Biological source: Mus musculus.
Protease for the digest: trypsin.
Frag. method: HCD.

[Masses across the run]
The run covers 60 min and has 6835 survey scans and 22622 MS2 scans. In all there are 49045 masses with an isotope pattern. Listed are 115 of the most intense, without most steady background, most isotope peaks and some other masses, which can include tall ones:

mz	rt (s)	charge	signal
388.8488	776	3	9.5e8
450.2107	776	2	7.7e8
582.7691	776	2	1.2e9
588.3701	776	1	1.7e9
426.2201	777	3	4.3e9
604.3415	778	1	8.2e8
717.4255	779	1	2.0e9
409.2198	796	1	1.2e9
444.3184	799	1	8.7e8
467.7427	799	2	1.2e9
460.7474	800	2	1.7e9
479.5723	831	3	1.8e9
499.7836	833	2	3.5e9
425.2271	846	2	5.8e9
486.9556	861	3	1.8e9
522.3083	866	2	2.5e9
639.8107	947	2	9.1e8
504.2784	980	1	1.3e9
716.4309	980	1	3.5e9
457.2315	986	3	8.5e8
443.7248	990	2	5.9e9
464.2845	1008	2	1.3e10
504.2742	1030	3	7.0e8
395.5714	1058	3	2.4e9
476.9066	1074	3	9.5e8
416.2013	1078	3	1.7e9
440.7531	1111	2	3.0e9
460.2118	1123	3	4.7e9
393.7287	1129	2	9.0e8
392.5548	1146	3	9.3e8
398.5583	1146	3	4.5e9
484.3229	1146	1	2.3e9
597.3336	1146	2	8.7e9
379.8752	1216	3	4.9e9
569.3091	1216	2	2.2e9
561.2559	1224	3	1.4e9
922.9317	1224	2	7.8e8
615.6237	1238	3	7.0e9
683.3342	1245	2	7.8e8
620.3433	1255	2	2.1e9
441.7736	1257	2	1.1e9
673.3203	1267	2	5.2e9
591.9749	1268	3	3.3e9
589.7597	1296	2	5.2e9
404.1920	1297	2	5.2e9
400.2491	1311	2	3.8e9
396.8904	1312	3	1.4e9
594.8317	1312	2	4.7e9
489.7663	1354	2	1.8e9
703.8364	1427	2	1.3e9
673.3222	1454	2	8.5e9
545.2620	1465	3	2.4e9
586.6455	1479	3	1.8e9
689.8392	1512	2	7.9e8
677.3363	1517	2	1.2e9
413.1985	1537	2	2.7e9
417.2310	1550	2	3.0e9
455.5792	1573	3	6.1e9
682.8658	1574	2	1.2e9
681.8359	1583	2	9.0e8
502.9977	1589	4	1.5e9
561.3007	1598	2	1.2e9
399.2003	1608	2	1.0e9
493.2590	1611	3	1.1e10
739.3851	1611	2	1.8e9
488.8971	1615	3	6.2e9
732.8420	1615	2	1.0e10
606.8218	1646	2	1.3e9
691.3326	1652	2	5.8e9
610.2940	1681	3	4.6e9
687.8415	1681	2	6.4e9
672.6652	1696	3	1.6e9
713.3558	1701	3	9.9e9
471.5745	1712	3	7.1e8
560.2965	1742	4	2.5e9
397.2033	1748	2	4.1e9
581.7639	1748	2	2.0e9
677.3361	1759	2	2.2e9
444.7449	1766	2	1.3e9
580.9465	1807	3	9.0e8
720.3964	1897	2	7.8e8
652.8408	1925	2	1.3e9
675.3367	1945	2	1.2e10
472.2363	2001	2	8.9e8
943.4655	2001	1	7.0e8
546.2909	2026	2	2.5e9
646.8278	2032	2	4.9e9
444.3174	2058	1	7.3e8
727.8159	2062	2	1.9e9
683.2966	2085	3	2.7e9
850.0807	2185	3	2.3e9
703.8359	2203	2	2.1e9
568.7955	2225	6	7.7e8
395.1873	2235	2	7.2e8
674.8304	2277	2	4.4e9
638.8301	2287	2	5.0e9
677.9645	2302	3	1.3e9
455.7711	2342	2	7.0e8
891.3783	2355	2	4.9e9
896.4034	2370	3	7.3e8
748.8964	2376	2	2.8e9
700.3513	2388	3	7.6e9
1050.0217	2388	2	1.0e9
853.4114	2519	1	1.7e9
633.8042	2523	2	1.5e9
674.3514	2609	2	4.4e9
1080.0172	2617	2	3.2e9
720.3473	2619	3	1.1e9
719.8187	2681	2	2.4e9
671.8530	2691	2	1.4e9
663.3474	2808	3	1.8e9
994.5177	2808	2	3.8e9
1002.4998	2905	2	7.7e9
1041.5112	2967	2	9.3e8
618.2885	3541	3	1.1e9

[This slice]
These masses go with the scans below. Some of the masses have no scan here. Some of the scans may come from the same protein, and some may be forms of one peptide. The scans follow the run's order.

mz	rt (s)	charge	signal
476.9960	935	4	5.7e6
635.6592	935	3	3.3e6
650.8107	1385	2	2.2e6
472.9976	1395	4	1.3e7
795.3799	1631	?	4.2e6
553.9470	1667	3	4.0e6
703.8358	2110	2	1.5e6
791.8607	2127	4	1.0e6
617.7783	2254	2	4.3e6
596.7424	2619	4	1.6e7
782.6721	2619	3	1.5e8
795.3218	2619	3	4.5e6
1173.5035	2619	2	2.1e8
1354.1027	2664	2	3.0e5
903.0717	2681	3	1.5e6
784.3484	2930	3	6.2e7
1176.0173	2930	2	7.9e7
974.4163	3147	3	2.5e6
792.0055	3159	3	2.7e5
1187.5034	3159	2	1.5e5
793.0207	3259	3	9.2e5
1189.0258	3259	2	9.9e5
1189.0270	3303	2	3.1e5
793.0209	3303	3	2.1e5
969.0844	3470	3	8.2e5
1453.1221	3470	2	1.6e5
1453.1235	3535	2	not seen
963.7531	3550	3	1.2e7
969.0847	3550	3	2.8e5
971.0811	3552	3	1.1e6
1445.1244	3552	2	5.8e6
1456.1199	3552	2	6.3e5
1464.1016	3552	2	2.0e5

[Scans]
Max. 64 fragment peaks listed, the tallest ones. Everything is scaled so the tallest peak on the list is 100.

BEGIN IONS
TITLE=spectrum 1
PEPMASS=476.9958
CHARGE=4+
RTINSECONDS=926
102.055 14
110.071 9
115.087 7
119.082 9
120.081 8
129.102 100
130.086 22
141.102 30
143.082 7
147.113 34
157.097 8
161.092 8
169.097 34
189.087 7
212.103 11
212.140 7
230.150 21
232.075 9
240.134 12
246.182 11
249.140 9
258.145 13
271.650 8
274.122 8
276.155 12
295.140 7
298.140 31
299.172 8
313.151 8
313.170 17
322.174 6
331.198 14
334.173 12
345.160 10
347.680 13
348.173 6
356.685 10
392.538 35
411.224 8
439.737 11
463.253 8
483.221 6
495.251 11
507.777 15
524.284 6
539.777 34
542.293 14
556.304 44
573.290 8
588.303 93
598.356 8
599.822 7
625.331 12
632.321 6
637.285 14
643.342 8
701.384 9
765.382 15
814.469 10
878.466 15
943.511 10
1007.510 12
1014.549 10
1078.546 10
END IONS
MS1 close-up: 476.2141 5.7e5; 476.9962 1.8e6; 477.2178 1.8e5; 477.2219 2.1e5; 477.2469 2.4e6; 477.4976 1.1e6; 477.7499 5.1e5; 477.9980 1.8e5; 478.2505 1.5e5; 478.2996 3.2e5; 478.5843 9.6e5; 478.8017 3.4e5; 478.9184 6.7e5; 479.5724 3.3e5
Best match: TKTPNTSPAELKDM[+15.9949]VEK
Chance of being right: 99%
Peaks accounted for: 147.113: y1, 276.155: y2, 637.285: y5, 765.382: y6, 878.466: y7, 439.737: y7²⁺, 1007.510: y8, 1078.546: y9, 539.777: y9²⁺, 588.303: y10²⁺, 392.538: y10³⁺, 230.150: b2, 331.198: b3, 542.293: b5, 271.650: b5²⁺, 643.342: b6, 322.174: b6²⁺, 129.102: y1-H2O, 130.086: y1-NH3, 258.145: y2-H2O, 573.290: y5-CH4SO, 701.384: y6-CH4SO, 814.469: y7-CH4SO, 943.511: y8-CH4SO, 495.251: y8-H2O²⁺, 1014.549: y9-CH4SO, 507.777: y9-CH4SO²⁺, 556.304: y10-CH4SO²⁺, 212.140: b2-H2O, 157.097: b3-H2O²⁺, 411.224: b4-NH3, 524.284: b5-H2O, 625.331: b6-H2O, 313.170: b6-H2O²⁺, 356.685: b7-H2O²⁺, 141.102: internal PA-CO, 161.092: internal TS-CO, 169.097: internal PA, 189.087: internal TS, 212.103: internal PN, 295.140: internal TPN-H2O, 298.140: internal PAE, 313.151: internal TPN, 102.055: imm. E

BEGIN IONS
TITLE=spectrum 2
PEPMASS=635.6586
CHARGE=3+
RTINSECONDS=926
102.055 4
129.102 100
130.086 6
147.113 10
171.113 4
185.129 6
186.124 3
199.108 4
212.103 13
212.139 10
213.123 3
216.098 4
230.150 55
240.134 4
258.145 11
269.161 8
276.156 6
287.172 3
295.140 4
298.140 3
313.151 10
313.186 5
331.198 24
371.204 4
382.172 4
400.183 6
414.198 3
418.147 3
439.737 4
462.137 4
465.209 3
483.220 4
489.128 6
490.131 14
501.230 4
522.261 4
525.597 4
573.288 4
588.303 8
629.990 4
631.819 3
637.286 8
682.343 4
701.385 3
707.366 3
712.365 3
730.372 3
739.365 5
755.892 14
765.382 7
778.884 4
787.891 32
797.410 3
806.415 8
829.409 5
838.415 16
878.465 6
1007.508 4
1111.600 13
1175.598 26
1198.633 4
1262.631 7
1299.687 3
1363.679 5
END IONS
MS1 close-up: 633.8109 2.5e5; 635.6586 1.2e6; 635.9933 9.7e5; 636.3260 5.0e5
Same neutral mass as scan 1, at another charge and at about the same time. Recurring here: scan 1's y1, y2, y5, y6, y7, y7²⁺, y8 and y10²⁺.
Best match: TKTPNTSPAELKDM[+15.9949]VEK
Chance of being right: 99%
Peaks accounted for: 147.113: y1, 276.156: y2, 522.261: y4, 637.286: y5, 765.382: y6, 878.465: y7, 439.737: y7²⁺, 1007.508: y8, 1175.598: y10, 588.303: y10²⁺, 1262.631: y11, 631.819: y11²⁺, 1363.679: y12, 682.343: y12²⁺, 739.365: y13²⁺, 787.891: y14²⁺, 525.597: y14³⁺, 838.415: y15²⁺, 230.150: b2, 331.198: b3, 730.372: b7, 129.102: y1-H2O, 130.086: y1-NH3, 258.145: y2-H2O, 573.288: y5-CH4SO, 701.385: y6-CH4SO, 1111.600: y10-CH4SO, 1198.633: y11-CH4SO, 1299.687: y12-CH4SO, 707.366: y13-CH4SO²⁺, 755.892: y14-CH4SO²⁺, 778.884: y14-H2O²⁺, 806.415: y15-CH4SO²⁺, 829.409: y15-H2O²⁺, 212.139: b2-H2O, 213.123: b2-NH3, 313.186: b3-H2O, 712.365: b7-H2O, 629.990: prec-NH3³⁺, 171.113: internal TP-CO, 199.108: internal TP, 212.103: internal PN, 216.098: internal NT, 295.140: internal TPN-H2O, 298.140: internal PAE, 313.151: internal TPN, 400.183: internal PNTS, 414.198: internal TPNT, 102.055: imm. E

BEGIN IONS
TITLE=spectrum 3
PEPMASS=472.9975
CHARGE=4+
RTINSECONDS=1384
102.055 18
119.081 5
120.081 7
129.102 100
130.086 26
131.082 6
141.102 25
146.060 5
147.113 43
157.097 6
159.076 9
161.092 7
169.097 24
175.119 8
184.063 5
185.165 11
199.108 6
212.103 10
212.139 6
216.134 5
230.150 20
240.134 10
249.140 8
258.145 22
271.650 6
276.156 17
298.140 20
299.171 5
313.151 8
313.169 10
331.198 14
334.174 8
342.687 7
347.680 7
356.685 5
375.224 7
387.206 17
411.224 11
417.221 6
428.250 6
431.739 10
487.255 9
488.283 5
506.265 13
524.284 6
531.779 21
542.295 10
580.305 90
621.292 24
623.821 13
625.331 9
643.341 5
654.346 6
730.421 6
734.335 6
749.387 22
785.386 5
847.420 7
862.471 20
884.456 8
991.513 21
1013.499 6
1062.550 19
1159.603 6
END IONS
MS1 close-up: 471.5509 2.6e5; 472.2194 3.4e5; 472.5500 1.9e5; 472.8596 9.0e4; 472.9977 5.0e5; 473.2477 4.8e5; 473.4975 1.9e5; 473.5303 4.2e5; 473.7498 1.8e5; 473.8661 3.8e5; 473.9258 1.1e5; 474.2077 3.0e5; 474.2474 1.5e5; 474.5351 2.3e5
Relative to scan 2, the neutral mass is about 15.99 Da lighter. Recurring here: that scan's b2, b3, y1 and y2. Moved by the same mass, divided by the ion's charge: that scan's y4 to 506.265, y5 to 621.292, y6 to 749.387, y7 to 862.471, y7²⁺ to 431.739.
Best match: TKTPNTSPAELKDMVEK
Chance of being right: 99%
Peaks accounted for: 147.113: y1, 276.156: y2, 375.224: y3, 506.265: y4, 621.292: y5, 749.387: y6, 862.471: y7, 431.739: y7²⁺, 991.513: y8, 1062.550: y9, 531.779: y9²⁺, 1159.603: y10, 580.305: y10²⁺, 387.206: y10³⁺, 623.821: y11²⁺, 230.150: b2, 331.198: b3, 428.250: b4, 542.295: b5, 271.650: b5²⁺, 643.341: b6, 129.102: y1-H2O, 130.086: y1-NH3, 258.145: y2-H2O, 487.255: y8-H2O²⁺, 212.139: b2-H2O, 157.097: b3-H2O²⁺, 411.224: b4-NH3, 524.284: b5-H2O, 625.331: b6-H2O, 313.169: b6-H2O²⁺, 356.685: b7-H2O²⁺, 141.102: internal PA-CO, 169.097: internal PA, 199.108: internal TP, 212.103: internal PN, 298.140: internal PAE, 313.151: internal TPN, 654.346: internal PAELKD, 102.055: imm. E

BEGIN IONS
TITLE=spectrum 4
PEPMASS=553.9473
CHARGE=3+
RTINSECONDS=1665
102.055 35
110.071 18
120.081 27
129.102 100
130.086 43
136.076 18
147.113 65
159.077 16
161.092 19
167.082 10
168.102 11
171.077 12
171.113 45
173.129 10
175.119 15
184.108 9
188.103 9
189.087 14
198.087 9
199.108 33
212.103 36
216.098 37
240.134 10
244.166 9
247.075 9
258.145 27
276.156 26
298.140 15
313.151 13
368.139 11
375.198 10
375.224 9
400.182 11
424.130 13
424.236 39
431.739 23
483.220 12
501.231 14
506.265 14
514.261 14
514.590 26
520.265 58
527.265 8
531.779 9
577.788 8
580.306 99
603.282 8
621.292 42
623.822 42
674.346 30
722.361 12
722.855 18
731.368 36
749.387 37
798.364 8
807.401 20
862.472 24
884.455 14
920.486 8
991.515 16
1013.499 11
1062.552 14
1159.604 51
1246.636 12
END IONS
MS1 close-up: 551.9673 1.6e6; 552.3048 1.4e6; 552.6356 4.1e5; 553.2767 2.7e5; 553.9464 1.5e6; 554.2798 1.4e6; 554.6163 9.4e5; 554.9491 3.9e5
Against scan 3, this peptide measures about 229.14 Da lighter. Shared peaks include that scan's y7, y7²⁺, y8, y9, y9²⁺, y10, y10²⁺ and y11²⁺. Shifted by that mass: scan 3's b4 to 199.108 (b2 here), b5 to 313.151 (b3 here).
Best match: TPNTSPAELKDMVEK
Chance of being right: 99%
Peaks accounted for: 147.113: y1, 276.156: y2, 375.224: y3, 506.265: y4, 621.292: y5, 749.387: y6, 375.198: y6²⁺, 862.472: y7, 431.739: y7²⁺, 991.515: y8, 1062.552: y9, 531.779: y9²⁺, 1159.604: y10, 580.306: y10²⁺, 1246.636: y11, 623.822: y11²⁺, 674.346: y12²⁺, 731.368: y13²⁺, 520.265: y14³⁺, 199.108: b2, 313.151: b3, 501.231: b5, 798.364: b8, 577.788: b11²⁺, 129.102: y1-H2O, 130.086: y1-NH3, 258.145: y2-H2O, 603.282: y5-H2O, 722.361: y13-H2O²⁺, 722.855: y13-NH3²⁺, 483.220: b5-H2O, 171.113: a2, 161.092: internal TS-CO, 171.077: internal TS-H2O, 184.108: internal PN-CO, 188.103: internal NT-CO, 189.087: internal TS, 198.087: internal NT-H2O, 212.103: internal PN, 216.098: internal NT, 247.075: internal DM, 298.140: internal PAE, 400.182: internal PNTS, 102.055: imm. E

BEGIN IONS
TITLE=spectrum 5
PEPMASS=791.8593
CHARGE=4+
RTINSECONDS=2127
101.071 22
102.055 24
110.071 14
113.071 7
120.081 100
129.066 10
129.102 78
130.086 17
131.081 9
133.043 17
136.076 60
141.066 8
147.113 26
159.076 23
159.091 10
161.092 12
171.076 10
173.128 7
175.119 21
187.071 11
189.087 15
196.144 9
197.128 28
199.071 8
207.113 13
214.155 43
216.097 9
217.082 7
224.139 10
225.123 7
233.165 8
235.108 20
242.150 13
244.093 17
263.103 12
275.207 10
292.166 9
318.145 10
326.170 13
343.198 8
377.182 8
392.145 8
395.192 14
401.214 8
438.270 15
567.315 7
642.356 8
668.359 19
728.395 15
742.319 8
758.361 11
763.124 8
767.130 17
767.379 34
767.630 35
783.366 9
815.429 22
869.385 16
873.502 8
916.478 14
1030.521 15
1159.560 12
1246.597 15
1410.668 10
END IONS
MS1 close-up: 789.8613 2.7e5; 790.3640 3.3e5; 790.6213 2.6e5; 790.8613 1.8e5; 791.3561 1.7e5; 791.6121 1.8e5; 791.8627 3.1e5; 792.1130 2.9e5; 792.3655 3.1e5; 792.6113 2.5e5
Best match: QLTSFIEKGQEM[+15.9949]C[+57.0215]ADYSENTFTEYKK as its M+1 isotope
Chance of being right: 70%
Could also be: QLTSFIEKGQ[+0.9840]EM[+15.9949]C[+57.0215]ADYSENTFTEYKK (confidence 15%)
The extra dalton could be deamidation or an isotope peak.
Peaks accounted for (best match): 147.113: y1, 275.207: y2, 438.270: y3, 567.315: y4, 668.359: y5, 815.429: y6, 916.478: y7, 1030.521: y8, 1159.560: y9, 1246.597: y10, 242.150: b2, 343.198: b3, 129.102: y1-H2O, 130.086: y1-NH3, 224.139: b2-H2O, 225.123: b2-NH3, 326.170: b3-NH3, 869.385: b15-NH3²⁺, 101.071: a1, 214.155: a2, 159.076: internal AD-CO, 161.092: internal TS-CO, 171.076: internal TS-H2O, 187.071: internal AD, 189.087: internal TS, 199.071: internal SE-H2O, 207.113: internal SF-CO, 216.097: internal NT, 217.082: internal SE, 235.108: internal SF, 244.093: internal EN, 292.166: internal YK, 102.055: imm. E, 120.081: imm. F, 133.043: imm. C(cam), 136.076: imm. Y

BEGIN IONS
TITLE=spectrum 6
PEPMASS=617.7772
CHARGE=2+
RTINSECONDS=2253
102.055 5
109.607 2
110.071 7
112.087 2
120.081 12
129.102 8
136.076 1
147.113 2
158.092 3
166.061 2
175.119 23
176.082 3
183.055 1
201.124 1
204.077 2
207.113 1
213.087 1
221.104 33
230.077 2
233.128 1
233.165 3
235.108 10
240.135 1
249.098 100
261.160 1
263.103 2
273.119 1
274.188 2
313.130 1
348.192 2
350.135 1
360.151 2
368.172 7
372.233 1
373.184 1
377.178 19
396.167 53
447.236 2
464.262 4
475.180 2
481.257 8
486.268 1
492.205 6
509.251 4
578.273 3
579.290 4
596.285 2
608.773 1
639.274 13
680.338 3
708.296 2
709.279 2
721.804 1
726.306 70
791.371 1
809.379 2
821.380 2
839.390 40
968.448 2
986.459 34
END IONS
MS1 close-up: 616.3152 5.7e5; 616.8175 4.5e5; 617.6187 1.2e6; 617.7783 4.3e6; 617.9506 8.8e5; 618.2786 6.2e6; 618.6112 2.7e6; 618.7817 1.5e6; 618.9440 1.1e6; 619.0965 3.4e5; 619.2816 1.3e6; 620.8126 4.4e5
Best match: [-17.0265]-QHFISFDSDR
Chance of being right: 99%
Peaks accounted for: 175.119: y1, 377.178: y3, 492.205: y4, 639.274: y5, 726.306: y6, 839.390: y7, 986.459: y8, 249.098: b2, 396.167: b3, 509.251: b4, 596.285: b5, 158.092: y1-NH3, 273.119: y2-NH3, 360.151: y3-NH3, 475.180: y4-NH3, 708.296: y6-H2O, 709.279: y6-NH3, 821.380: y7-H2O, 968.448: y8-H2O, 578.273: b5-H2O, 221.104: a2, 368.172: a3, 481.257: a4, 608.773: prec-H2O²⁺, 201.124: internal IS, 207.113: internal SF-CO, 233.165: internal FI-CO, 235.108: internal SF, 261.160: internal FI, 263.103: internal FD, 348.192: internal FIS, 350.135: internal SFD, 110.071: imm. H, 112.087: imm. R-NH3, 120.081: imm. F

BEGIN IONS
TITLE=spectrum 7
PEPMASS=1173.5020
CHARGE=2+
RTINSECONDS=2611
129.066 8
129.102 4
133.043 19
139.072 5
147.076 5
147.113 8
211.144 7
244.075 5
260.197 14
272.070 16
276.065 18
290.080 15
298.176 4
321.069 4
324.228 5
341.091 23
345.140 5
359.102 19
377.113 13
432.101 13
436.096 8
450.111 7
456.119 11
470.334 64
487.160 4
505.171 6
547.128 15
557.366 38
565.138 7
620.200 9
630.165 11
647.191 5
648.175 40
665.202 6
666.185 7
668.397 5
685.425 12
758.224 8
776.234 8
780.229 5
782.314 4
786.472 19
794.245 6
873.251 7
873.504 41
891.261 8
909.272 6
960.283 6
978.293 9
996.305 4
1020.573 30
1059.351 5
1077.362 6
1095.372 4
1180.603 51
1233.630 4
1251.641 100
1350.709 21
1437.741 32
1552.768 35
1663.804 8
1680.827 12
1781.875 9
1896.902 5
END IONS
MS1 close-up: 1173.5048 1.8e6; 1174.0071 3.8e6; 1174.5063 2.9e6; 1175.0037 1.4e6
Best match: EC[+57.0215]C[+57.0215]DTQDSVAC[+57.0215]FSTQSPLLK
Chance of being right: 99%
Peaks accounted for: 147.113: y1, 260.197: y2, 470.334: y4, 557.366: y5, 685.425: y6, 786.472: y7, 873.504: y8, 1020.573: y9, 1180.603: y10, 1251.641: y11, 1350.709: y12, 1437.741: y13, 1552.768: y14, 1680.827: y15, 1781.875: y16, 1896.902: y17, 290.080: b2, 450.111: b3, 565.138: b4, 666.185: b5, 794.245: b6, 909.272: b7, 996.305: b8, 1095.372: b9, 129.102: y1-H2O, 668.397: y6-NH3, 1233.630: y11-H2O, 1663.804: y15-NH3, 272.070: b2-H2O, 432.101: b3-H2O, 547.128: b4-H2O, 648.175: b5-H2O, 776.234: b6-H2O, 891.261: b7-H2O, 978.293: b8-H2O, 1077.362: b9-H2O, 211.144: internal PL, 276.065: internal C[+57.0215]D, 298.176: internal SPL, 321.069: internal C[+57.0215]C[+57.0215], 324.228: internal PLL, 345.140: internal DTQ, 359.102: internal C[+57.0215]DT-H2O, 377.113: internal C[+57.0215]DT, 436.096: internal C[+57.0215]C[+57.0215]D, 505.171: internal C[+57.0215]DTQ, 133.043: imm. C(cam)

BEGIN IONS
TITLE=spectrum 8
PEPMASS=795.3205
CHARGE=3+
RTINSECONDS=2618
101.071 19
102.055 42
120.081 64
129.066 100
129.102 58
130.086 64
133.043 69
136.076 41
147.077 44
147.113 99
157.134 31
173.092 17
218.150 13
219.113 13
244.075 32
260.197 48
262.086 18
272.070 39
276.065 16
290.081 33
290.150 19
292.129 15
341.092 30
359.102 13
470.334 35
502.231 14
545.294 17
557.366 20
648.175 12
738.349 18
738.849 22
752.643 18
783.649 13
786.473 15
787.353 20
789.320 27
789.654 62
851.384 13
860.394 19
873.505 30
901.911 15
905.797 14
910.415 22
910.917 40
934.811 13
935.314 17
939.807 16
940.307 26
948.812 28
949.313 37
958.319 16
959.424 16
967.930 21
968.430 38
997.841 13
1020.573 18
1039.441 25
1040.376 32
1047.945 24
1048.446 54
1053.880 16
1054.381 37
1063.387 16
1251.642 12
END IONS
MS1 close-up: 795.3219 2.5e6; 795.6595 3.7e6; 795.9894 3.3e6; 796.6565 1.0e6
Relative to scan 7, this peptide measures about 37.95 Da heavier. Shared peaks include that scan's y1, y2, y4, y5, y7, y8, y9 and y11.
Best match: EC[+57.0215]C[+57.0215]DTQDSVAC[+57.0215]FSTQSPLLK + a calcium ion in place of two protons (+37.947 Da) (site open)
Chance of being right: 90%
Peaks accounted for: 147.113: y1, 260.197: y2, 470.334: y4, 557.366: y5, 786.473: y7, 873.505: y8, 1020.573: y9, 1251.642: y11, 910.415: y16²⁺, 967.930: y17²⁺, 1047.945: y18²⁺, 290.081: b2, 129.102: y1-H2O, 130.086: y1-NH3, 787.353: y14-NH3²⁺, 851.384: y15-NH3²⁺, 959.424: y17-NH3²⁺, 272.070: b2-H2O, 648.175: b5-H2O, 102.055: a1, 262.086: a2, 789.320: prec-H2O³⁺, 789.654: prec-NH3³⁺, 276.065: internal C[+57.0215]D, 101.071: imm. Q, 120.081: imm. F, 133.043: imm. C(cam), 910.917: y16²⁺ 13C, 968.430: y17²⁺ 13C, 1048.446: y18²⁺ 13C

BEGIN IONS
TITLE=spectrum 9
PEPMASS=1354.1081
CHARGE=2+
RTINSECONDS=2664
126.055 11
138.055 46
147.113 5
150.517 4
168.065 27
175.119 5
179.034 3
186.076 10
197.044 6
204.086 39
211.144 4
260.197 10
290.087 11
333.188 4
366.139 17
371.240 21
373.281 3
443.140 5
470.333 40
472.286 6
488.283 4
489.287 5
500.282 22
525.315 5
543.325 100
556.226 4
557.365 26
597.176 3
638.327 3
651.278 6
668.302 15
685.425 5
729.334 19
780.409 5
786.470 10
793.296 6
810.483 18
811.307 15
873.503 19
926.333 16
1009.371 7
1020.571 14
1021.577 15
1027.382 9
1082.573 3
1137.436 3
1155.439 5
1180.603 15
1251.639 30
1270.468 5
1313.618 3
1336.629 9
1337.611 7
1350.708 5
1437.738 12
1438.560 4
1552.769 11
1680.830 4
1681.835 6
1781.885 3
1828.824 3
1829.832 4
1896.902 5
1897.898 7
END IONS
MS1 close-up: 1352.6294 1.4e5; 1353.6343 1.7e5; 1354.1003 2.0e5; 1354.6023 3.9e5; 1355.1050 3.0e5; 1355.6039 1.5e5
Relative to scan 7, the neutral mass is about 361.21 Da heavier. Recurring here: that scan's y10, y11, y12, y13, y14, y15, y16 and y17. Moved by the same mass: that scan's b2 to 651.278 (b5 here), b3 to 811.307 (b6 here), b4 to 926.333 (b7 here), b5 to 1027.382 (b8 here), b6 to 1155.439 (b9 here).
Best match: TLREC[+47.9847]C[+57.0215]DTQDSVAC[+57.0215]FSTQSPLLK
Chance of being right: 90%
Peaks accounted for: 147.113: y1, 260.197: y2, 373.281: y3, 470.333: y4, 557.365: y5, 685.425: y6, 786.470: y7, 873.503: y8, 1020.571: y9, 1180.603: y10, 1251.639: y11, 1350.708: y12, 1437.738: y13, 1552.769: y14, 1680.830: y15, 1781.885: y16, 1896.902: y17, 371.240: b3, 500.282: b4, 651.278: b5, 811.307: b6, 926.333: b7, 1027.382: b8, 1155.439: b9, 1270.468: b10, 793.296: b6-H2O, 1009.371: b8-H2O, 1137.436: b9-H2O, 1438.560: b12-H2O, 472.286: a4, 211.144: internal PL, 597.176: internal REC[+47.9847]C[+57.0215], 1021.577: y9 13C, 1681.835: y15 13C, 1897.898: y17 13C

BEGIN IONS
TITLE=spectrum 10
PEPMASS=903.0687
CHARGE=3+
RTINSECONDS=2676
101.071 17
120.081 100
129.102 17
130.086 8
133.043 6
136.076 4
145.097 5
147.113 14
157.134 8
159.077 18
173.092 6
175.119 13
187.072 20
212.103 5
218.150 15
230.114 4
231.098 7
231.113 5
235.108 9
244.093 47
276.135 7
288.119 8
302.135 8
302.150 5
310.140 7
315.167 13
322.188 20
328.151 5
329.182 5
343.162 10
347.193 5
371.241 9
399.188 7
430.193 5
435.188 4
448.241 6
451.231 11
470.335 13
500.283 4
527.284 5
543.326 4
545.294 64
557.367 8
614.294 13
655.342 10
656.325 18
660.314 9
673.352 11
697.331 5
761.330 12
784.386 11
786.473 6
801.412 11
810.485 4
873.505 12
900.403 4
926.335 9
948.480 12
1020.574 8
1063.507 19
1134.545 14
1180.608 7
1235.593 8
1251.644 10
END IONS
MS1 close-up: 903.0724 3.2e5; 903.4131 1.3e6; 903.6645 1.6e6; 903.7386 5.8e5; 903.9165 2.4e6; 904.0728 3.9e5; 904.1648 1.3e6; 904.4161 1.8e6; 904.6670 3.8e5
Same neutral mass as scan 9, at another charge and at about the same time. A modification may sit on another residue here, which would move the fragments between the two sites. The peaks in common include that scan's y1, y4, y5, y7, y8, y9, y10 and y11.
Best match: TLREC[+57.0215]C[+47.9847]DTQDSVAC[+57.0215]FSTQSPLLK
Chance of being right: 85%
Peaks accounted for: 147.113: y1, 470.335: y4, 557.367: y5, 786.473: y7, 873.505: y8, 1020.574: y9, 1180.608: y10, 1251.644: y11, 371.241: b3, 500.283: b4, 660.314: b5, 926.335: b7, 129.102: y1-H2O, 130.086: y1-NH3, 302.135: internal DSV, 430.193: internal QDSV, 101.071: imm. Q, 120.081: imm. F, 133.043: imm. C(cam)

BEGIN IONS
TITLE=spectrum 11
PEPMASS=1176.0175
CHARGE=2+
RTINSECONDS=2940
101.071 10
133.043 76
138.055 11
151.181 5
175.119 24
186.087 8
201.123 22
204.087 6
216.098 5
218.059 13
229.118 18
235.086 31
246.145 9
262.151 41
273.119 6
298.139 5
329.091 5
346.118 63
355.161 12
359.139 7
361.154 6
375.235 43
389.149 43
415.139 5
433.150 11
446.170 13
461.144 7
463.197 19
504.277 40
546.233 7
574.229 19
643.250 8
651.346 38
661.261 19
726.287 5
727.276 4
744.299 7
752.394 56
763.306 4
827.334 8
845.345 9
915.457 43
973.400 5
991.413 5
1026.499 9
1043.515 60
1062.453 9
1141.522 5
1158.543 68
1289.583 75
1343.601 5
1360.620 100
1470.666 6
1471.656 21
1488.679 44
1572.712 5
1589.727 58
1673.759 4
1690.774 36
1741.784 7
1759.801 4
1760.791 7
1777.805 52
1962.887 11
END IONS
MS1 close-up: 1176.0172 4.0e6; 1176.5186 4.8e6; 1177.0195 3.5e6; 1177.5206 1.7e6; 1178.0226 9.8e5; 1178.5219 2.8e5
Best match: DLC[+57.0215]GQSTTQAMDQYTFELSR
Chance of being right: 99%
Peaks accounted for: 175.119: y1, 262.151: y2, 375.235: y3, 504.277: y4, 651.346: y5, 752.394: y6, 915.457: y7, 1043.515: y8, 1158.543: y9, 1289.583: y10, 1360.620: y11, 1488.679: y12, 1589.727: y13, 1690.774: y14, 1777.805: y15, 1962.887: y17, 229.118: b2, 389.149: b3, 446.170: b4, 574.229: b5, 661.261: b6, 991.413: b9, 1062.453: b10, 1141.522: y9-NH3, 1343.601: y11-NH3, 1470.666: y12-H2O, 1471.656: y12-NH3, 1572.712: y13-NH3, 1673.759: y14-NH3, 1759.801: y15-H2O, 1760.791: y15-NH3, 643.250: b6-H2O, 744.299: b7-H2O, 845.345: b8-H2O, 973.400: b9-H2O, 201.123: a2, 361.154: a3, 546.233: a5, 186.087: internal GQ, 216.098: internal QS, 218.059: internal C[+57.0215]G, 273.119: internal GQS, 346.118: internal C[+57.0215]GQ, 433.150: internal C[+57.0215]GQS, 101.071: imm. Q, 133.043: imm. C(cam)

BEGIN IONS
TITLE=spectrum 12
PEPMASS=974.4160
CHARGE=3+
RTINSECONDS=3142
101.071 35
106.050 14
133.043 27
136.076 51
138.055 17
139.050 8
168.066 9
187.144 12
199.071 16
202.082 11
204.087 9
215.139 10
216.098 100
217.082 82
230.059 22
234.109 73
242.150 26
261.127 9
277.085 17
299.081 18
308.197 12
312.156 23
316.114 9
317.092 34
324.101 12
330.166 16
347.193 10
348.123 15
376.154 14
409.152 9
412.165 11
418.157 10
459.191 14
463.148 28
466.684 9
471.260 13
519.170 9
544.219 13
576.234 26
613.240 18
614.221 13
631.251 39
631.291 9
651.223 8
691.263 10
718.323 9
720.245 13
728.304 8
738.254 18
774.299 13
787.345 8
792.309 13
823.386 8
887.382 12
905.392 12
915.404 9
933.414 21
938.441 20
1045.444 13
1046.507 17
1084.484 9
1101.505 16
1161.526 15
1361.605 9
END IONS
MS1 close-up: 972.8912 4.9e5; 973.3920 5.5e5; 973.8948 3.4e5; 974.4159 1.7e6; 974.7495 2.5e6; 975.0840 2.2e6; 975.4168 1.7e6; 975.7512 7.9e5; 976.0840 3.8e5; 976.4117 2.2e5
Best match: unassigned

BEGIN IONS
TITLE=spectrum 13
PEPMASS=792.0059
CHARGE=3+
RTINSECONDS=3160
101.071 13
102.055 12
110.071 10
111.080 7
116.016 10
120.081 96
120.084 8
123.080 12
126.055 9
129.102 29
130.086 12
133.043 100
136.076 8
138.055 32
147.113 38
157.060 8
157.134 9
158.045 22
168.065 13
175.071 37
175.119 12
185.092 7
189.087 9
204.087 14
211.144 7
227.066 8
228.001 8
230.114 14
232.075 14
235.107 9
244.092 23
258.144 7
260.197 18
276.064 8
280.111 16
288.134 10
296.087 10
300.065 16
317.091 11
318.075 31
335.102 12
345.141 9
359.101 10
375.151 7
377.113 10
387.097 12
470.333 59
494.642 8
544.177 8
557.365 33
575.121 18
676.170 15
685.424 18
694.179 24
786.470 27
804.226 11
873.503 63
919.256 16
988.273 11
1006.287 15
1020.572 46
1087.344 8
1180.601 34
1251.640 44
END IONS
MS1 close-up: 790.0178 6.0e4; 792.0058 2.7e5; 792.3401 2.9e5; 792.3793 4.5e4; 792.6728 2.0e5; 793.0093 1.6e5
Relative to scan 7, the neutral mass is about 28.01 Da heavier. Shared peaks include scan 7's y4, y5, y6, y7, y8, y9, y10 and y11. Moved by the same mass: scan 7's b5 to 694.179.
Best match: [+27.9949]-EC[+57.0215]C[+57.0215]DTQDSVAC[+57.0215]FSTQSPLLK
Chance of being right: 85%
Peaks accounted for: 147.113: y1, 260.197: y2, 470.333: y4, 557.365: y5, 685.424: y6, 786.470: y7, 873.503: y8, 1020.572: y9, 1180.601: y10, 1251.640: y11, 158.045: b1, 318.075: b2, 694.179: b5, 129.102: y1-H2O, 130.086: y1-NH3, 300.065: b2-H2O, 575.121: b4-H2O, 676.170: b5-H2O, 804.226: b6-H2O, 919.256: b7-H2O, 1006.287: b8-H2O, 185.092: internal SP, 189.087: internal ST, 211.144: internal PL, 230.114: internal TQ, 232.075: internal AC[+57.0215], 235.107: internal FS, 244.092: internal QD, 258.144: internal SVA, 276.064: internal C[+57.0215]D, 345.141: internal DTQ, 359.101: internal C[+57.0215]DT-H2O, 377.113: internal C[+57.0215]DT, 101.071: imm. Q, 102.055: imm. E, 120.081: imm. F, 133.043: imm. C(cam)

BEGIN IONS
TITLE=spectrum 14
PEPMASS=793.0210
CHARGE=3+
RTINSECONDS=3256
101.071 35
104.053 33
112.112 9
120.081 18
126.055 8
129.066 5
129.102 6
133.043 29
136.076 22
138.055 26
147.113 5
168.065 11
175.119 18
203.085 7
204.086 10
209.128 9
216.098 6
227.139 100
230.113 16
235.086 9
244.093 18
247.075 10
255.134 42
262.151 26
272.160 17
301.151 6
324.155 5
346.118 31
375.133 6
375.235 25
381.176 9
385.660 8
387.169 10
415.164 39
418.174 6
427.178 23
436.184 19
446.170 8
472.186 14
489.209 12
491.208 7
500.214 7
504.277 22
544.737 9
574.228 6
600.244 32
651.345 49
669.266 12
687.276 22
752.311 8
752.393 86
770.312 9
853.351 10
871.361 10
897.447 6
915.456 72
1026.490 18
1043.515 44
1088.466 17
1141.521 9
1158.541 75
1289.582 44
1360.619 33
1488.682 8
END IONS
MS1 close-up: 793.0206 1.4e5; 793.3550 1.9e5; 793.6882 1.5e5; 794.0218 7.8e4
Compared with scan 11, this peptide measures about 26.02 Da heavier. Shared peaks include scan 11's y5, y6, y7, y8, y9, y10, y11 and y12. Shifted by that mass: scan 11's b2 to 255.134, b3 to 415.164, b4 to 472.186, b5 to 600.244, b6 to 687.276.
Best match: [+26.0157]-DLC[+57.0215]GQSTTQAMDQYTFELSR
Chance of being right: 85%
Peaks accounted for: 175.119: y1, 262.151: y2, 375.235: y3, 504.277: y4, 651.345: y5, 752.393: y6, 915.456: y7, 1043.515: y8, 1158.541: y9, 1289.582: y10, 1360.619: y11, 1488.682: y12, 255.134: b2, 415.164: b3, 472.186: b4, 600.244: b5, 687.276: b6, 1088.466: b10, 897.447: y7-H2O, 1026.490: y8-NH3, 1141.521: y9-NH3, 669.266: b6-H2O, 770.312: b7-H2O, 871.361: b8-H2O, 227.139: a2, 387.169: a3, 203.085: internal AM, 216.098: internal QS, 230.113: internal TQ, 244.093: internal DQ, 247.075: internal MD, 301.151: internal TQA, 346.118: internal C[+57.0215]GQ, 375.133: internal MDQ, 446.170: internal QAMD, 101.071: imm. Q, 104.053: imm. M, 120.081: imm. F, 133.043: imm. C(cam), 136.076: imm. Y

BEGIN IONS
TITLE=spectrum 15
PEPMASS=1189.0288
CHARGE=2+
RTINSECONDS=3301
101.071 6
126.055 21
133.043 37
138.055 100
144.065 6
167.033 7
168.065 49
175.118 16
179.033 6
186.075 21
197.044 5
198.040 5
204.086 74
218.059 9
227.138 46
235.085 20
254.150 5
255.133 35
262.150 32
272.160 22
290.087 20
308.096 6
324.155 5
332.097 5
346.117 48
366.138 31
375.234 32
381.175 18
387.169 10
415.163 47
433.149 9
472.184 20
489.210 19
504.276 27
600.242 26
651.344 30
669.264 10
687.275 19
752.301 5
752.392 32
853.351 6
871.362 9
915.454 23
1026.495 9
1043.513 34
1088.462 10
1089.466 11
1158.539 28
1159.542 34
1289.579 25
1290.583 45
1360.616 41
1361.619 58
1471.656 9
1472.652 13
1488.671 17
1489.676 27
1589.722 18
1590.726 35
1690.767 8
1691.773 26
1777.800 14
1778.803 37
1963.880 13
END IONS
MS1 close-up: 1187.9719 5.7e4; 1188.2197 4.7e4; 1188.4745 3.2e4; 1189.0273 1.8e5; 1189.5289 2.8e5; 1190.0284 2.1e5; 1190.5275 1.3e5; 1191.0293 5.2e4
Same neutral mass as scan 14, in a different charge state. Recurring here: scan 14's y5, y6, y7, y8, y9, y10, y11 and y12.
Best match: [+26.0157]-DLC[+57.0215]GQSTTQAMDQYTFELSR
Chance of being right: 90%
Peaks accounted for: 175.118: y1, 262.150: y2, 375.234: y3, 504.276: y4, 651.344: y5, 752.392: y6, 915.454: y7, 1043.513: y8, 1158.539: y9, 1289.579: y10, 1360.616: y11, 1488.671: y12, 1589.722: y13, 1690.767: y14, 1777.800: y15, 255.133: b2, 415.163: b3, 472.184: b4, 600.242: b5, 687.275: b6, 1088.462: b10, 1026.495: y8-NH3, 1471.656: y12-NH3, 669.264: b6-H2O, 871.362: b8-H2O, 227.138: a2, 387.169: a3, 218.059: internal C[+57.0215]G, 346.117: internal C[+57.0215]GQ, 433.149: internal C[+57.0215]GQS, 101.071: imm. Q, 133.043: imm. C(cam), 1089.466: b10 13C, 1159.542: y9 13C, 1361.619: y11 13C, 1472.652: y12-NH3 13C, 1489.676: y12 13C

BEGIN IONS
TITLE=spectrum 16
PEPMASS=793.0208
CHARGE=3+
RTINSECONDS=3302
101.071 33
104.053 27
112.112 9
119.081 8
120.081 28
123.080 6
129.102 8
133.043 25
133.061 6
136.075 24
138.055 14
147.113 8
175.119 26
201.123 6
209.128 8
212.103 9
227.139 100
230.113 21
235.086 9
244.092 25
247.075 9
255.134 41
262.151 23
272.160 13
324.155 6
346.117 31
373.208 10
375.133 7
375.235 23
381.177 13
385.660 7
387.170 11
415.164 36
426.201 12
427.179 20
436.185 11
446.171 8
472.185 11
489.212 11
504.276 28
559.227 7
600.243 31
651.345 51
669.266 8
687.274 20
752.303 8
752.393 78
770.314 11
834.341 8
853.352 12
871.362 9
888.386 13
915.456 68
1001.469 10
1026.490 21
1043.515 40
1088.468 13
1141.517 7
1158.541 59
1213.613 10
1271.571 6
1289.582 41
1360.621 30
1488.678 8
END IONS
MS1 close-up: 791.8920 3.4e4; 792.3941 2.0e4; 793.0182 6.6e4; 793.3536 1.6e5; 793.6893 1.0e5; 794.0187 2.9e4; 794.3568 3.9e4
Same precursor as scan 14. Shared peaks include scan 14's y5, y6, y7, y8, y9, y10, y11 and y12.
Best match: [+26.0157]-DLC[+57.0215]GQSTTQAMDQYTFELSR
Chance of being right: 85%
Peaks accounted for: 175.119: y1, 262.151: y2, 375.235: y3, 504.276: y4, 651.345: y5, 752.393: y6, 915.456: y7, 1043.515: y8, 1158.541: y9, 1289.582: y10, 1360.621: y11, 1488.678: y12, 255.134: b2, 415.164: b3, 472.185: b4, 600.243: b5, 687.274: b6, 1088.468: b10, 1026.490: y8-NH3, 1141.517: y9-NH3, 1271.571: y10-H2O, 669.266: b6-H2O, 770.314: b7-H2O, 871.362: b8-H2O, 227.139: a2, 387.170: a3, 201.123: internal LS, 212.103: internal TQ-H2O, 230.113: internal TQ, 244.092: internal DQ, 247.075: internal MD, 346.117: internal C[+57.0215]GQ, 375.133: internal MDQ, 446.171: internal QAMD, 101.071: imm. Q, 104.053: imm. M, 120.081: imm. F, 133.043: imm. C(cam), 136.075: imm. Y

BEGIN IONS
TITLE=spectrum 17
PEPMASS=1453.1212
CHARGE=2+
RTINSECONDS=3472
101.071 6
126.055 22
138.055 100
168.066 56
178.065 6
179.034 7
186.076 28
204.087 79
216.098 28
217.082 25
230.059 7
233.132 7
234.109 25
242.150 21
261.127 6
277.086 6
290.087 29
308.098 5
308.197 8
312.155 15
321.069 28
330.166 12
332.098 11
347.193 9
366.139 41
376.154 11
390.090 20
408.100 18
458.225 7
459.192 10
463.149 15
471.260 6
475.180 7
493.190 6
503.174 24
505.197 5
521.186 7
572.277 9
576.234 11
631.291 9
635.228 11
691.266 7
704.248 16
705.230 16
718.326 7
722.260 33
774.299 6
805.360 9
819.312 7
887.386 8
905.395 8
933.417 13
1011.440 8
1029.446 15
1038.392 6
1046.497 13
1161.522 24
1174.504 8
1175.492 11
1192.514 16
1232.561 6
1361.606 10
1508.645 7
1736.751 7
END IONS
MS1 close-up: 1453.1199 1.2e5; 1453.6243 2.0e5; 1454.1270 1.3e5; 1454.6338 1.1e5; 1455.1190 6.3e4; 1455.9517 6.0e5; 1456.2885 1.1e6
Best match: C[+57.0215]C[+57.0215]SINSPPLYC[+57.0215]SSQIDAEM[+15.9949]IDTLQS
Chance of being right: 90%
Peaks accounted for: 234.109: y2, 347.193: y3, 321.069: b2, 408.100: b3, 521.186: b4, 635.228: b5, 722.260: b6, 819.312: b7, 1029.446: b9, 1192.514: b10, 216.098: y2-H2O, 217.082: y2-NH3, 330.166: y3-NH3, 390.090: b3-H2O, 503.174: b4-H2O, 704.248: b6-H2O, 705.230: b6-NH3, 1011.440: b9-H2O, 1174.504: b10-H2O, 1175.492: b10-NH3, 493.190: a4, 308.197: internal PPL, 376.154: internal M[+15.9949]ID, 458.225: internal DTLQ, 463.149: internal DAEM[+15.9949], 471.260: internal PPLY, 505.197: internal EM[+15.9949]ID, 631.291: internal PPLYC[+57.0215], 718.326: internal PPLYC[+57.0215]S, 101.071: imm. Q

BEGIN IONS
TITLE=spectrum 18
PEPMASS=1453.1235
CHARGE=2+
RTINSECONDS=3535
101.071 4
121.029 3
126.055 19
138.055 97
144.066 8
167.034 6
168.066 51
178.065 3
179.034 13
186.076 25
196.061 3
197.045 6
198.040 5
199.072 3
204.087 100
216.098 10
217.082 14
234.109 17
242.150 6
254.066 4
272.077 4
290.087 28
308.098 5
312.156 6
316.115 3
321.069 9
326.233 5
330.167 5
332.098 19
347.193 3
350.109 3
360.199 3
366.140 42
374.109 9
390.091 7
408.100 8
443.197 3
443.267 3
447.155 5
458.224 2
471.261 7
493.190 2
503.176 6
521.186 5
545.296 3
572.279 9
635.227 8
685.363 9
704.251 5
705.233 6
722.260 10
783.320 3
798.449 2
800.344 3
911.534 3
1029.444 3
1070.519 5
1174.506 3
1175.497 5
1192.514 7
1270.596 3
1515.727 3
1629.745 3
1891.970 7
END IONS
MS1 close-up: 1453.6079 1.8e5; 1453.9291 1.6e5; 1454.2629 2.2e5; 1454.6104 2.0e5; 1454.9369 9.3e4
Same precursor as scan 17. The peaks in common include that scan's b3, b4, b5, b6, b9, b10, y2 and y3.
Best match: C[+57.0215]C[+57.0215]SINSPPLYC[+57.0215]SSQIDAEM[+15.9949]IDTLQS
Chance of being right: 90%
Peaks accounted for: 234.109: y2, 347.193: y3, 321.069: b2, 408.100: b3, 521.186: b4, 635.227: b5, 722.260: b6, 1029.444: b9, 1192.514: b10, 216.098: y2-H2O, 217.082: y2-NH3, 330.167: y3-NH3, 390.091: b3-H2O, 503.176: b4-H2O, 704.251: b6-H2O, 705.233: b6-NH3, 1174.506: b10-H2O, 1175.497: b10-NH3, 493.190: a4, 101.071: imm. Q

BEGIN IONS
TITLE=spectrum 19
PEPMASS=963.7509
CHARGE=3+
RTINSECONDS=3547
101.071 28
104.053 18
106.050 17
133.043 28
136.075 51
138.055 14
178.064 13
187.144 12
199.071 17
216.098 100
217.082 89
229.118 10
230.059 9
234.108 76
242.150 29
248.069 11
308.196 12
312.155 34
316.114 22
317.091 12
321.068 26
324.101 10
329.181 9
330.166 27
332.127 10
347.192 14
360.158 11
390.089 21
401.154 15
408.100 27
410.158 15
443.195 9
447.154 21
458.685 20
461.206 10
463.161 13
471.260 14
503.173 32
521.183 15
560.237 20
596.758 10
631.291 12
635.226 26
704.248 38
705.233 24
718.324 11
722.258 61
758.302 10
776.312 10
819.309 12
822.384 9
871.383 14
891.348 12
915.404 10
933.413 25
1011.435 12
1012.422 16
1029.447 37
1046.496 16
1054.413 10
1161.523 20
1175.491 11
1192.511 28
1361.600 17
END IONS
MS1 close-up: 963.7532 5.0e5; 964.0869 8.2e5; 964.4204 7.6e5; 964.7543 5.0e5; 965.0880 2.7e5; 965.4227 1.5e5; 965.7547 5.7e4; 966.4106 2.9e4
Against scan 17, this peptide measures about 16.00 Da lighter. The peaks in common include that scan's b4, b5, b6, b7, b9, b10, y2 and y3.
Best match: C[+57.0215]C[+57.0215]SINSPPLYC[+57.0215]SSQIDAEMIDTLQS
Chance of being right: 90%
Peaks accounted for: 106.050: y1, 234.108: y2, 347.192: y3, 321.068: b2, 408.100: b3, 521.183: b4, 635.226: b5, 722.258: b6, 819.309: b7, 1029.447: b9, 1192.511: b10, 216.098: y2-H2O, 217.082: y2-NH3, 329.181: y3-H2O, 330.166: y3-NH3, 390.089: b3-H2O, 503.173: b4-H2O, 704.248: b6-H2O, 705.233: b6-NH3, 1011.435: b9-H2O, 1012.422: b9-NH3, 1175.491: b10-NH3, 133.043: a1, 229.118: internal ID, 230.059: internal C[+57.0215]S-H2O, 242.150: internal QI, 248.069: internal C[+57.0215]S, 308.196: internal PPL, 316.114: internal DAE, 324.101: internal YC[+57.0215], 332.127: internal AEM, 360.158: internal MID, 447.154: internal DAEM, 461.206: internal MIDT, 463.161: internal C[+57.0215]SSQ, 471.260: internal PPLY, 631.291: internal PPLYC[+57.0215], 718.324: internal PPLYC[+57.0215]S, 101.071: imm. Q, 104.053: imm. M, 136.075: imm. Y

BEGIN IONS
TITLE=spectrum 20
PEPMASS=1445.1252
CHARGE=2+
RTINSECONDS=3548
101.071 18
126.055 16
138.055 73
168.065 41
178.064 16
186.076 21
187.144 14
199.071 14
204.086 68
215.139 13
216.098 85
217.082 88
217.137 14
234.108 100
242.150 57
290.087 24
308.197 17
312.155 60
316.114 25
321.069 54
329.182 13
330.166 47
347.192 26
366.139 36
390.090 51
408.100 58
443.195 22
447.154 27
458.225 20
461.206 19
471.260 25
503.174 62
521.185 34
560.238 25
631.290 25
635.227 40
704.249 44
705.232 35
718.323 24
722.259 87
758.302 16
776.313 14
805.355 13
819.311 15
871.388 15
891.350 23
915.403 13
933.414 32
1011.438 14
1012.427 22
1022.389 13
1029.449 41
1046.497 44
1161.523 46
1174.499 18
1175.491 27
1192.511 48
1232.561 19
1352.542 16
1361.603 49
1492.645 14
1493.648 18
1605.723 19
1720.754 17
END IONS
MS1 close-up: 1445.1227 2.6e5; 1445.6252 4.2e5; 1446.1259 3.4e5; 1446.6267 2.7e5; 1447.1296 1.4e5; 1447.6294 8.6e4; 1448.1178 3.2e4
Same neutral mass as scan 19, in a different charge state and at about the same time. Recurring here: that scan's b4, b5, b6, b7, b9, b10, y2 and y3.
Best match: C[+57.0215]C[+57.0215]SINSPPLYC[+57.0215]SSQIDAEMIDTLQS
Chance of being right: 90%
Peaks accounted for: 234.108: y2, 347.192: y3, 321.069: b2, 408.100: b3, 521.185: b4, 635.227: b5, 722.259: b6, 819.311: b7, 1029.449: b9, 1192.511: b10, 1352.542: b11, 216.098: y2-H2O, 217.082: y2-NH3, 329.182: y3-H2O, 330.166: y3-NH3, 390.090: b3-H2O, 503.174: b4-H2O, 704.249: b6-H2O, 705.232: b6-NH3, 1011.438: b9-H2O, 1012.427: b9-NH3, 1174.499: b10-H2O, 1175.491: b10-NH3, 187.144: internal TL-CO, 215.139: internal TL, 242.150: internal QI, 308.197: internal PPL, 316.114: internal DAE, 447.154: internal DAEM, 458.225: internal DTLQ, 461.206: internal MIDT, 471.260: internal PPLY, 631.290: internal PPLYC[+57.0215], 718.323: internal PPLYC[+57.0215]S, 101.071: imm. Q

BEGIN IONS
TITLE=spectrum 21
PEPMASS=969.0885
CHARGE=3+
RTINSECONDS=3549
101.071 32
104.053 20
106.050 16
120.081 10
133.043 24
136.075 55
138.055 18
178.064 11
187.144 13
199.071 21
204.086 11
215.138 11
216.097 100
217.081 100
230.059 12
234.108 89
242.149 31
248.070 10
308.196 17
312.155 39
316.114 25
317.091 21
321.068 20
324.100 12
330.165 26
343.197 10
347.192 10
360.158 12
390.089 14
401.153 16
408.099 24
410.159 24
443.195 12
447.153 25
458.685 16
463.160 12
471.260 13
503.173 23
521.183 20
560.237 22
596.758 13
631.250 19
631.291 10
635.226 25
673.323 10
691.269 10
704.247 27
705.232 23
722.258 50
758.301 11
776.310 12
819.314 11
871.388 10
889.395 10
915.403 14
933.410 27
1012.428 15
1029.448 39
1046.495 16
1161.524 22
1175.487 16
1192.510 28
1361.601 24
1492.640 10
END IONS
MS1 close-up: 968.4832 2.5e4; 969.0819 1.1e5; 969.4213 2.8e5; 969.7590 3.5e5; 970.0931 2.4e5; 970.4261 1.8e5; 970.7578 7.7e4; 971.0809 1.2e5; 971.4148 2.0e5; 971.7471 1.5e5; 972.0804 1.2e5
The same neutral mass as scan 18, at another charge and at about the same time. Shared peaks include that scan's b3, b4, b5, b6, b9, b10, y2 and y3.
Best match: C[+57.0215]C[+57.0215]SINSPPLYC[+57.0215]SSQIDAEM[+15.9949]IDTLQS
Chance of being right: 90%
Peaks accounted for: 106.050: y1, 234.108: y2, 347.192: y3, 321.068: b2, 408.099: b3, 521.183: b4, 635.226: b5, 722.258: b6, 819.314: b7, 1029.448: b9, 1192.510: b10, 216.097: y2-H2O, 217.081: y2-NH3, 330.165: y3-NH3, 390.089: b3-H2O, 503.173: b4-H2O, 704.247: b6-H2O, 705.232: b6-NH3, 1012.428: b9-NH3, 1175.487: b10-NH3, 133.043: a1, 187.144: internal TL-CO, 215.138: internal TL, 230.059: internal C[+57.0215]S-H2O, 242.149: internal QI, 248.070: internal C[+57.0215]S, 308.196: internal PPL, 316.114: internal DAE, 324.100: internal YC[+57.0215], 343.197: internal TLQ, 463.160: internal C[+57.0215]SSQ, 471.260: internal PPLY, 631.291: internal PPLYC[+57.0215], 101.071: imm. Q, 104.053: imm. M, 136.075: imm. Y

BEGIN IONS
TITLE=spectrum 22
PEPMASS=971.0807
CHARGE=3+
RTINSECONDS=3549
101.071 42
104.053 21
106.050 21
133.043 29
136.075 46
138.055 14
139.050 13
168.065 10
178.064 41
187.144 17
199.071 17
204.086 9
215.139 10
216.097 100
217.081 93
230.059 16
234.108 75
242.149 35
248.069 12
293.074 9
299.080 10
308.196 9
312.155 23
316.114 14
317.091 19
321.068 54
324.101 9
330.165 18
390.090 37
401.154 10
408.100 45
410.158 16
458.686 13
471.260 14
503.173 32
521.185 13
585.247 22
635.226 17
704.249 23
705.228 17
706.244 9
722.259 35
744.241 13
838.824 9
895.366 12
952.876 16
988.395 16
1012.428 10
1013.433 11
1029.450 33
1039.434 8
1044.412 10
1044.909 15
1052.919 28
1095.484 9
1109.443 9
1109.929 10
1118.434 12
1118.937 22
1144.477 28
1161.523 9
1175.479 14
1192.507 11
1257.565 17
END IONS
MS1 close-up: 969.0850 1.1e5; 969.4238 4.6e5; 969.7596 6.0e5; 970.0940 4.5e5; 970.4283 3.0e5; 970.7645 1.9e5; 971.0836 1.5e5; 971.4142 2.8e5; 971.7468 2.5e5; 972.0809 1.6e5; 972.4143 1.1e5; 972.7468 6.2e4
Against scan 20, this peptide measures about 21.98 Da heavier. Recurring here: scan 20's b2, b3, b4, b5, b6, b9, b10 and y2.
Best match: C[+57.0215]C[+57.0215]SINSPPLYC[+57.0215]SSQIDAEMIDTLQS and a sodium ion in place of a proton (+21.982 Da), position not fixed by the fragments
Chance of being right: 90%
Peaks accounted for: 106.050: y1, 234.108: y2, 585.247: y5, 1144.477: y10, 1257.565: y11, 321.068: b2, 408.100: b3, 521.185: b4, 635.226: b5, 722.259: b6, 1029.450: b9, 1192.507: b10, 216.097: y2-H2O, 217.081: y2-NH3, 330.165: y3-NH3, 390.090: b3-H2O, 503.173: b4-H2O, 704.249: b6-H2O, 705.228: b6-NH3, 1012.428: b9-NH3, 1175.479: b10-NH3, 133.043: a1, 293.074: a2, 187.144: internal TL-CO, 215.139: internal TL, 230.059: internal C[+57.0215]S-H2O, 242.149: internal QI, 248.069: internal C[+57.0215]S, 308.196: internal PPL, 316.114: internal DAE, 324.101: internal YC[+57.0215], 471.260: internal PPLY, 101.071: imm. Q, 104.053: imm. M, 136.075: imm. Y, 1013.433: b9-NH3 13C

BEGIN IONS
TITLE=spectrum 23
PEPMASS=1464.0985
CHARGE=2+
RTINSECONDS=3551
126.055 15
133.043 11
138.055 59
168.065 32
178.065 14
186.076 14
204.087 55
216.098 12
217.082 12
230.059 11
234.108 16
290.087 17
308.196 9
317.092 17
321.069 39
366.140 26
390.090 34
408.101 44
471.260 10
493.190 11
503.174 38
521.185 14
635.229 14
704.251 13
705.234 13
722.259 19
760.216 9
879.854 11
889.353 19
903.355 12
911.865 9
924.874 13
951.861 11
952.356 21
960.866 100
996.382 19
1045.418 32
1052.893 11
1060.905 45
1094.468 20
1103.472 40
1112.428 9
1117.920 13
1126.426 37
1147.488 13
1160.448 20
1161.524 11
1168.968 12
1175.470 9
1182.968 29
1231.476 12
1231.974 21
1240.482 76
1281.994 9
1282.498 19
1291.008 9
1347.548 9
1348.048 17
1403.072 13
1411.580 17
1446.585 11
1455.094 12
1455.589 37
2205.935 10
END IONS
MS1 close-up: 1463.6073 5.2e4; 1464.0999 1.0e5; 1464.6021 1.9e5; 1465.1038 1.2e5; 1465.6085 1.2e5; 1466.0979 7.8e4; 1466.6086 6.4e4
Best match: C[+57.0215]C[+57.0215]SINSPPLYC[+57.0215]SSQIDAEMIDTLQS plus a calcium ion in place of two protons (+37.947 Da), site not determined
Chance of being right: 40%
Peaks accounted for: 234.108: y2, 1045.418: y9, 1160.448: y10, 2205.935: y19, 321.069: b2, 408.101: b3, 521.185: b4, 635.229: b5, 722.259: b6, 216.098: y2-H2O, 217.082: y2-NH3, 390.090: b3-H2O, 503.174: b4-H2O, 704.251: b6-H2O, 705.234: b6-NH3, 133.043: a1, 493.190: a4, 1455.094: prec-H2O²⁺, 1455.589: prec-NH3²⁺, 308.196: internal PPL, 471.260: internal PPLY

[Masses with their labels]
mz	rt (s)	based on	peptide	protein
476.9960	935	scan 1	TKTPNTSPAELKDM[+15.9949]VEK	Gc
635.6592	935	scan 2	TKTPNTSPAELKDM[+15.9949]VEK	Gc
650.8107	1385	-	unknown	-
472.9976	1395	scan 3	TKTPNTSPAELKDMVEK	Gc
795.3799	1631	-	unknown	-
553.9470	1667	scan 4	TPNTSPAELKDMVEK	Gc
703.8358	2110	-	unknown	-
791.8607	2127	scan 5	QLTSFIEKGQEM[+15.9949]C[+57.0215]ADYSENTFTEYKK as its M+1 isotope (uncertain)	Gc
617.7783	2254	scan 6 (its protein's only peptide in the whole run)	[-17.0265]-QHFISFDSDR	Sri (rests on one peptide)
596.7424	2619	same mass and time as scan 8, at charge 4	EC[+57.0215]C[+57.0215]DTQDSVAC[+57.0215]FSTQSPLLK with a calcium ion in place of two protons (+37.947 Da); the site is not settled	Gc
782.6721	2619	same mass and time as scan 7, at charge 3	EC[+57.0215]C[+57.0215]DTQDSVAC[+57.0215]FSTQSPLLK	Gc
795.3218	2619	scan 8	EC[+57.0215]C[+57.0215]DTQDSVAC[+57.0215]FSTQSPLLK plus a calcium ion in place of two protons (+37.947 Da), site not determined	Gc
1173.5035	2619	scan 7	EC[+57.0215]C[+57.0215]DTQDSVAC[+57.0215]FSTQSPLLK	Gc
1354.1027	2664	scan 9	TLREC[+47.9847]C[+57.0215]DTQDSVAC[+57.0215]FSTQSPLLK	Gc
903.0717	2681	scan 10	TLREC[+57.0215]C[+47.9847]DTQDSVAC[+57.0215]FSTQSPLLK	Gc
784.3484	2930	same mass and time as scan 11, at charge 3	DLC[+57.0215]GQSTTQAMDQYTFELSR	Gc
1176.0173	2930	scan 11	DLC[+57.0215]GQSTTQAMDQYTFELSR	Gc
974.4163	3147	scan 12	unknown	-
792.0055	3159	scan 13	[+27.9949]-EC[+57.0215]C[+57.0215]DTQDSVAC[+57.0215]FSTQSPLLK	Gc
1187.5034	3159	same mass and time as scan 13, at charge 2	[+27.9949]-EC[+57.0215]C[+57.0215]DTQDSVAC[+57.0215]FSTQSPLLK	Gc
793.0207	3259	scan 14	[+26.0157]-DLC[+57.0215]GQSTTQAMDQYTFELSR	Gc
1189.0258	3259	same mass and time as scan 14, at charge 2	[+26.0157]-DLC[+57.0215]GQSTTQAMDQYTFELSR	Gc
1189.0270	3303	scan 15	[+26.0157]-DLC[+57.0215]GQSTTQAMDQYTFELSR	Gc
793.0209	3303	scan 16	[+26.0157]-DLC[+57.0215]GQSTTQAMDQYTFELSR	Gc
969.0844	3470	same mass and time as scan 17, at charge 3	C[+57.0215]C[+57.0215]SINSPPLYC[+57.0215]SSQIDAEM[+15.9949]IDTLQS	Gc
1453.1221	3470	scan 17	C[+57.0215]C[+57.0215]SINSPPLYC[+57.0215]SSQIDAEM[+15.9949]IDTLQS	Gc
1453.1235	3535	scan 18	C[+57.0215]C[+57.0215]SINSPPLYC[+57.0215]SSQIDAEM[+15.9949]IDTLQS	Gc
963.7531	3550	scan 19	C[+57.0215]C[+57.0215]SINSPPLYC[+57.0215]SSQIDAEMIDTLQS	Gc
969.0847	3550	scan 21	C[+57.0215]C[+57.0215]SINSPPLYC[+57.0215]SSQIDAEM[+15.9949]IDTLQS	Gc
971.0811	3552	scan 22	C[+57.0215]C[+57.0215]SINSPPLYC[+57.0215]SSQIDAEMIDTLQS with a sodium ion in place of a proton (+21.982 Da); the site is not settled	Gc
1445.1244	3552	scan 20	C[+57.0215]C[+57.0215]SINSPPLYC[+57.0215]SSQIDAEMIDTLQS	Gc
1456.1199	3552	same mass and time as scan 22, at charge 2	C[+57.0215]C[+57.0215]SINSPPLYC[+57.0215]SSQIDAEMIDTLQS plus a sodium ion in place of a proton (+21.982 Da), site not determined	Gc
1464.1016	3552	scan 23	C[+57.0215]C[+57.0215]SINSPPLYC[+57.0215]SSQIDAEMIDTLQS plus a calcium ion in place of two protons (+37.947 Da), site not determined (only a guess)	Gc, if the peptide is right

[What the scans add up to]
- Scans 1, 2, 3, 4, 5, 7, 8, 9, 10, 11, 13, 14, 15, 16, 17, 18, 19, 20, 21 and 22: 7 peptides of Vitamin D-binding protein (Gc, P21614). These scans cover residues 333-352, 371-393, 395-420, 428-444 and 452-476 of its 476 residues. Scan 23 may belong here too.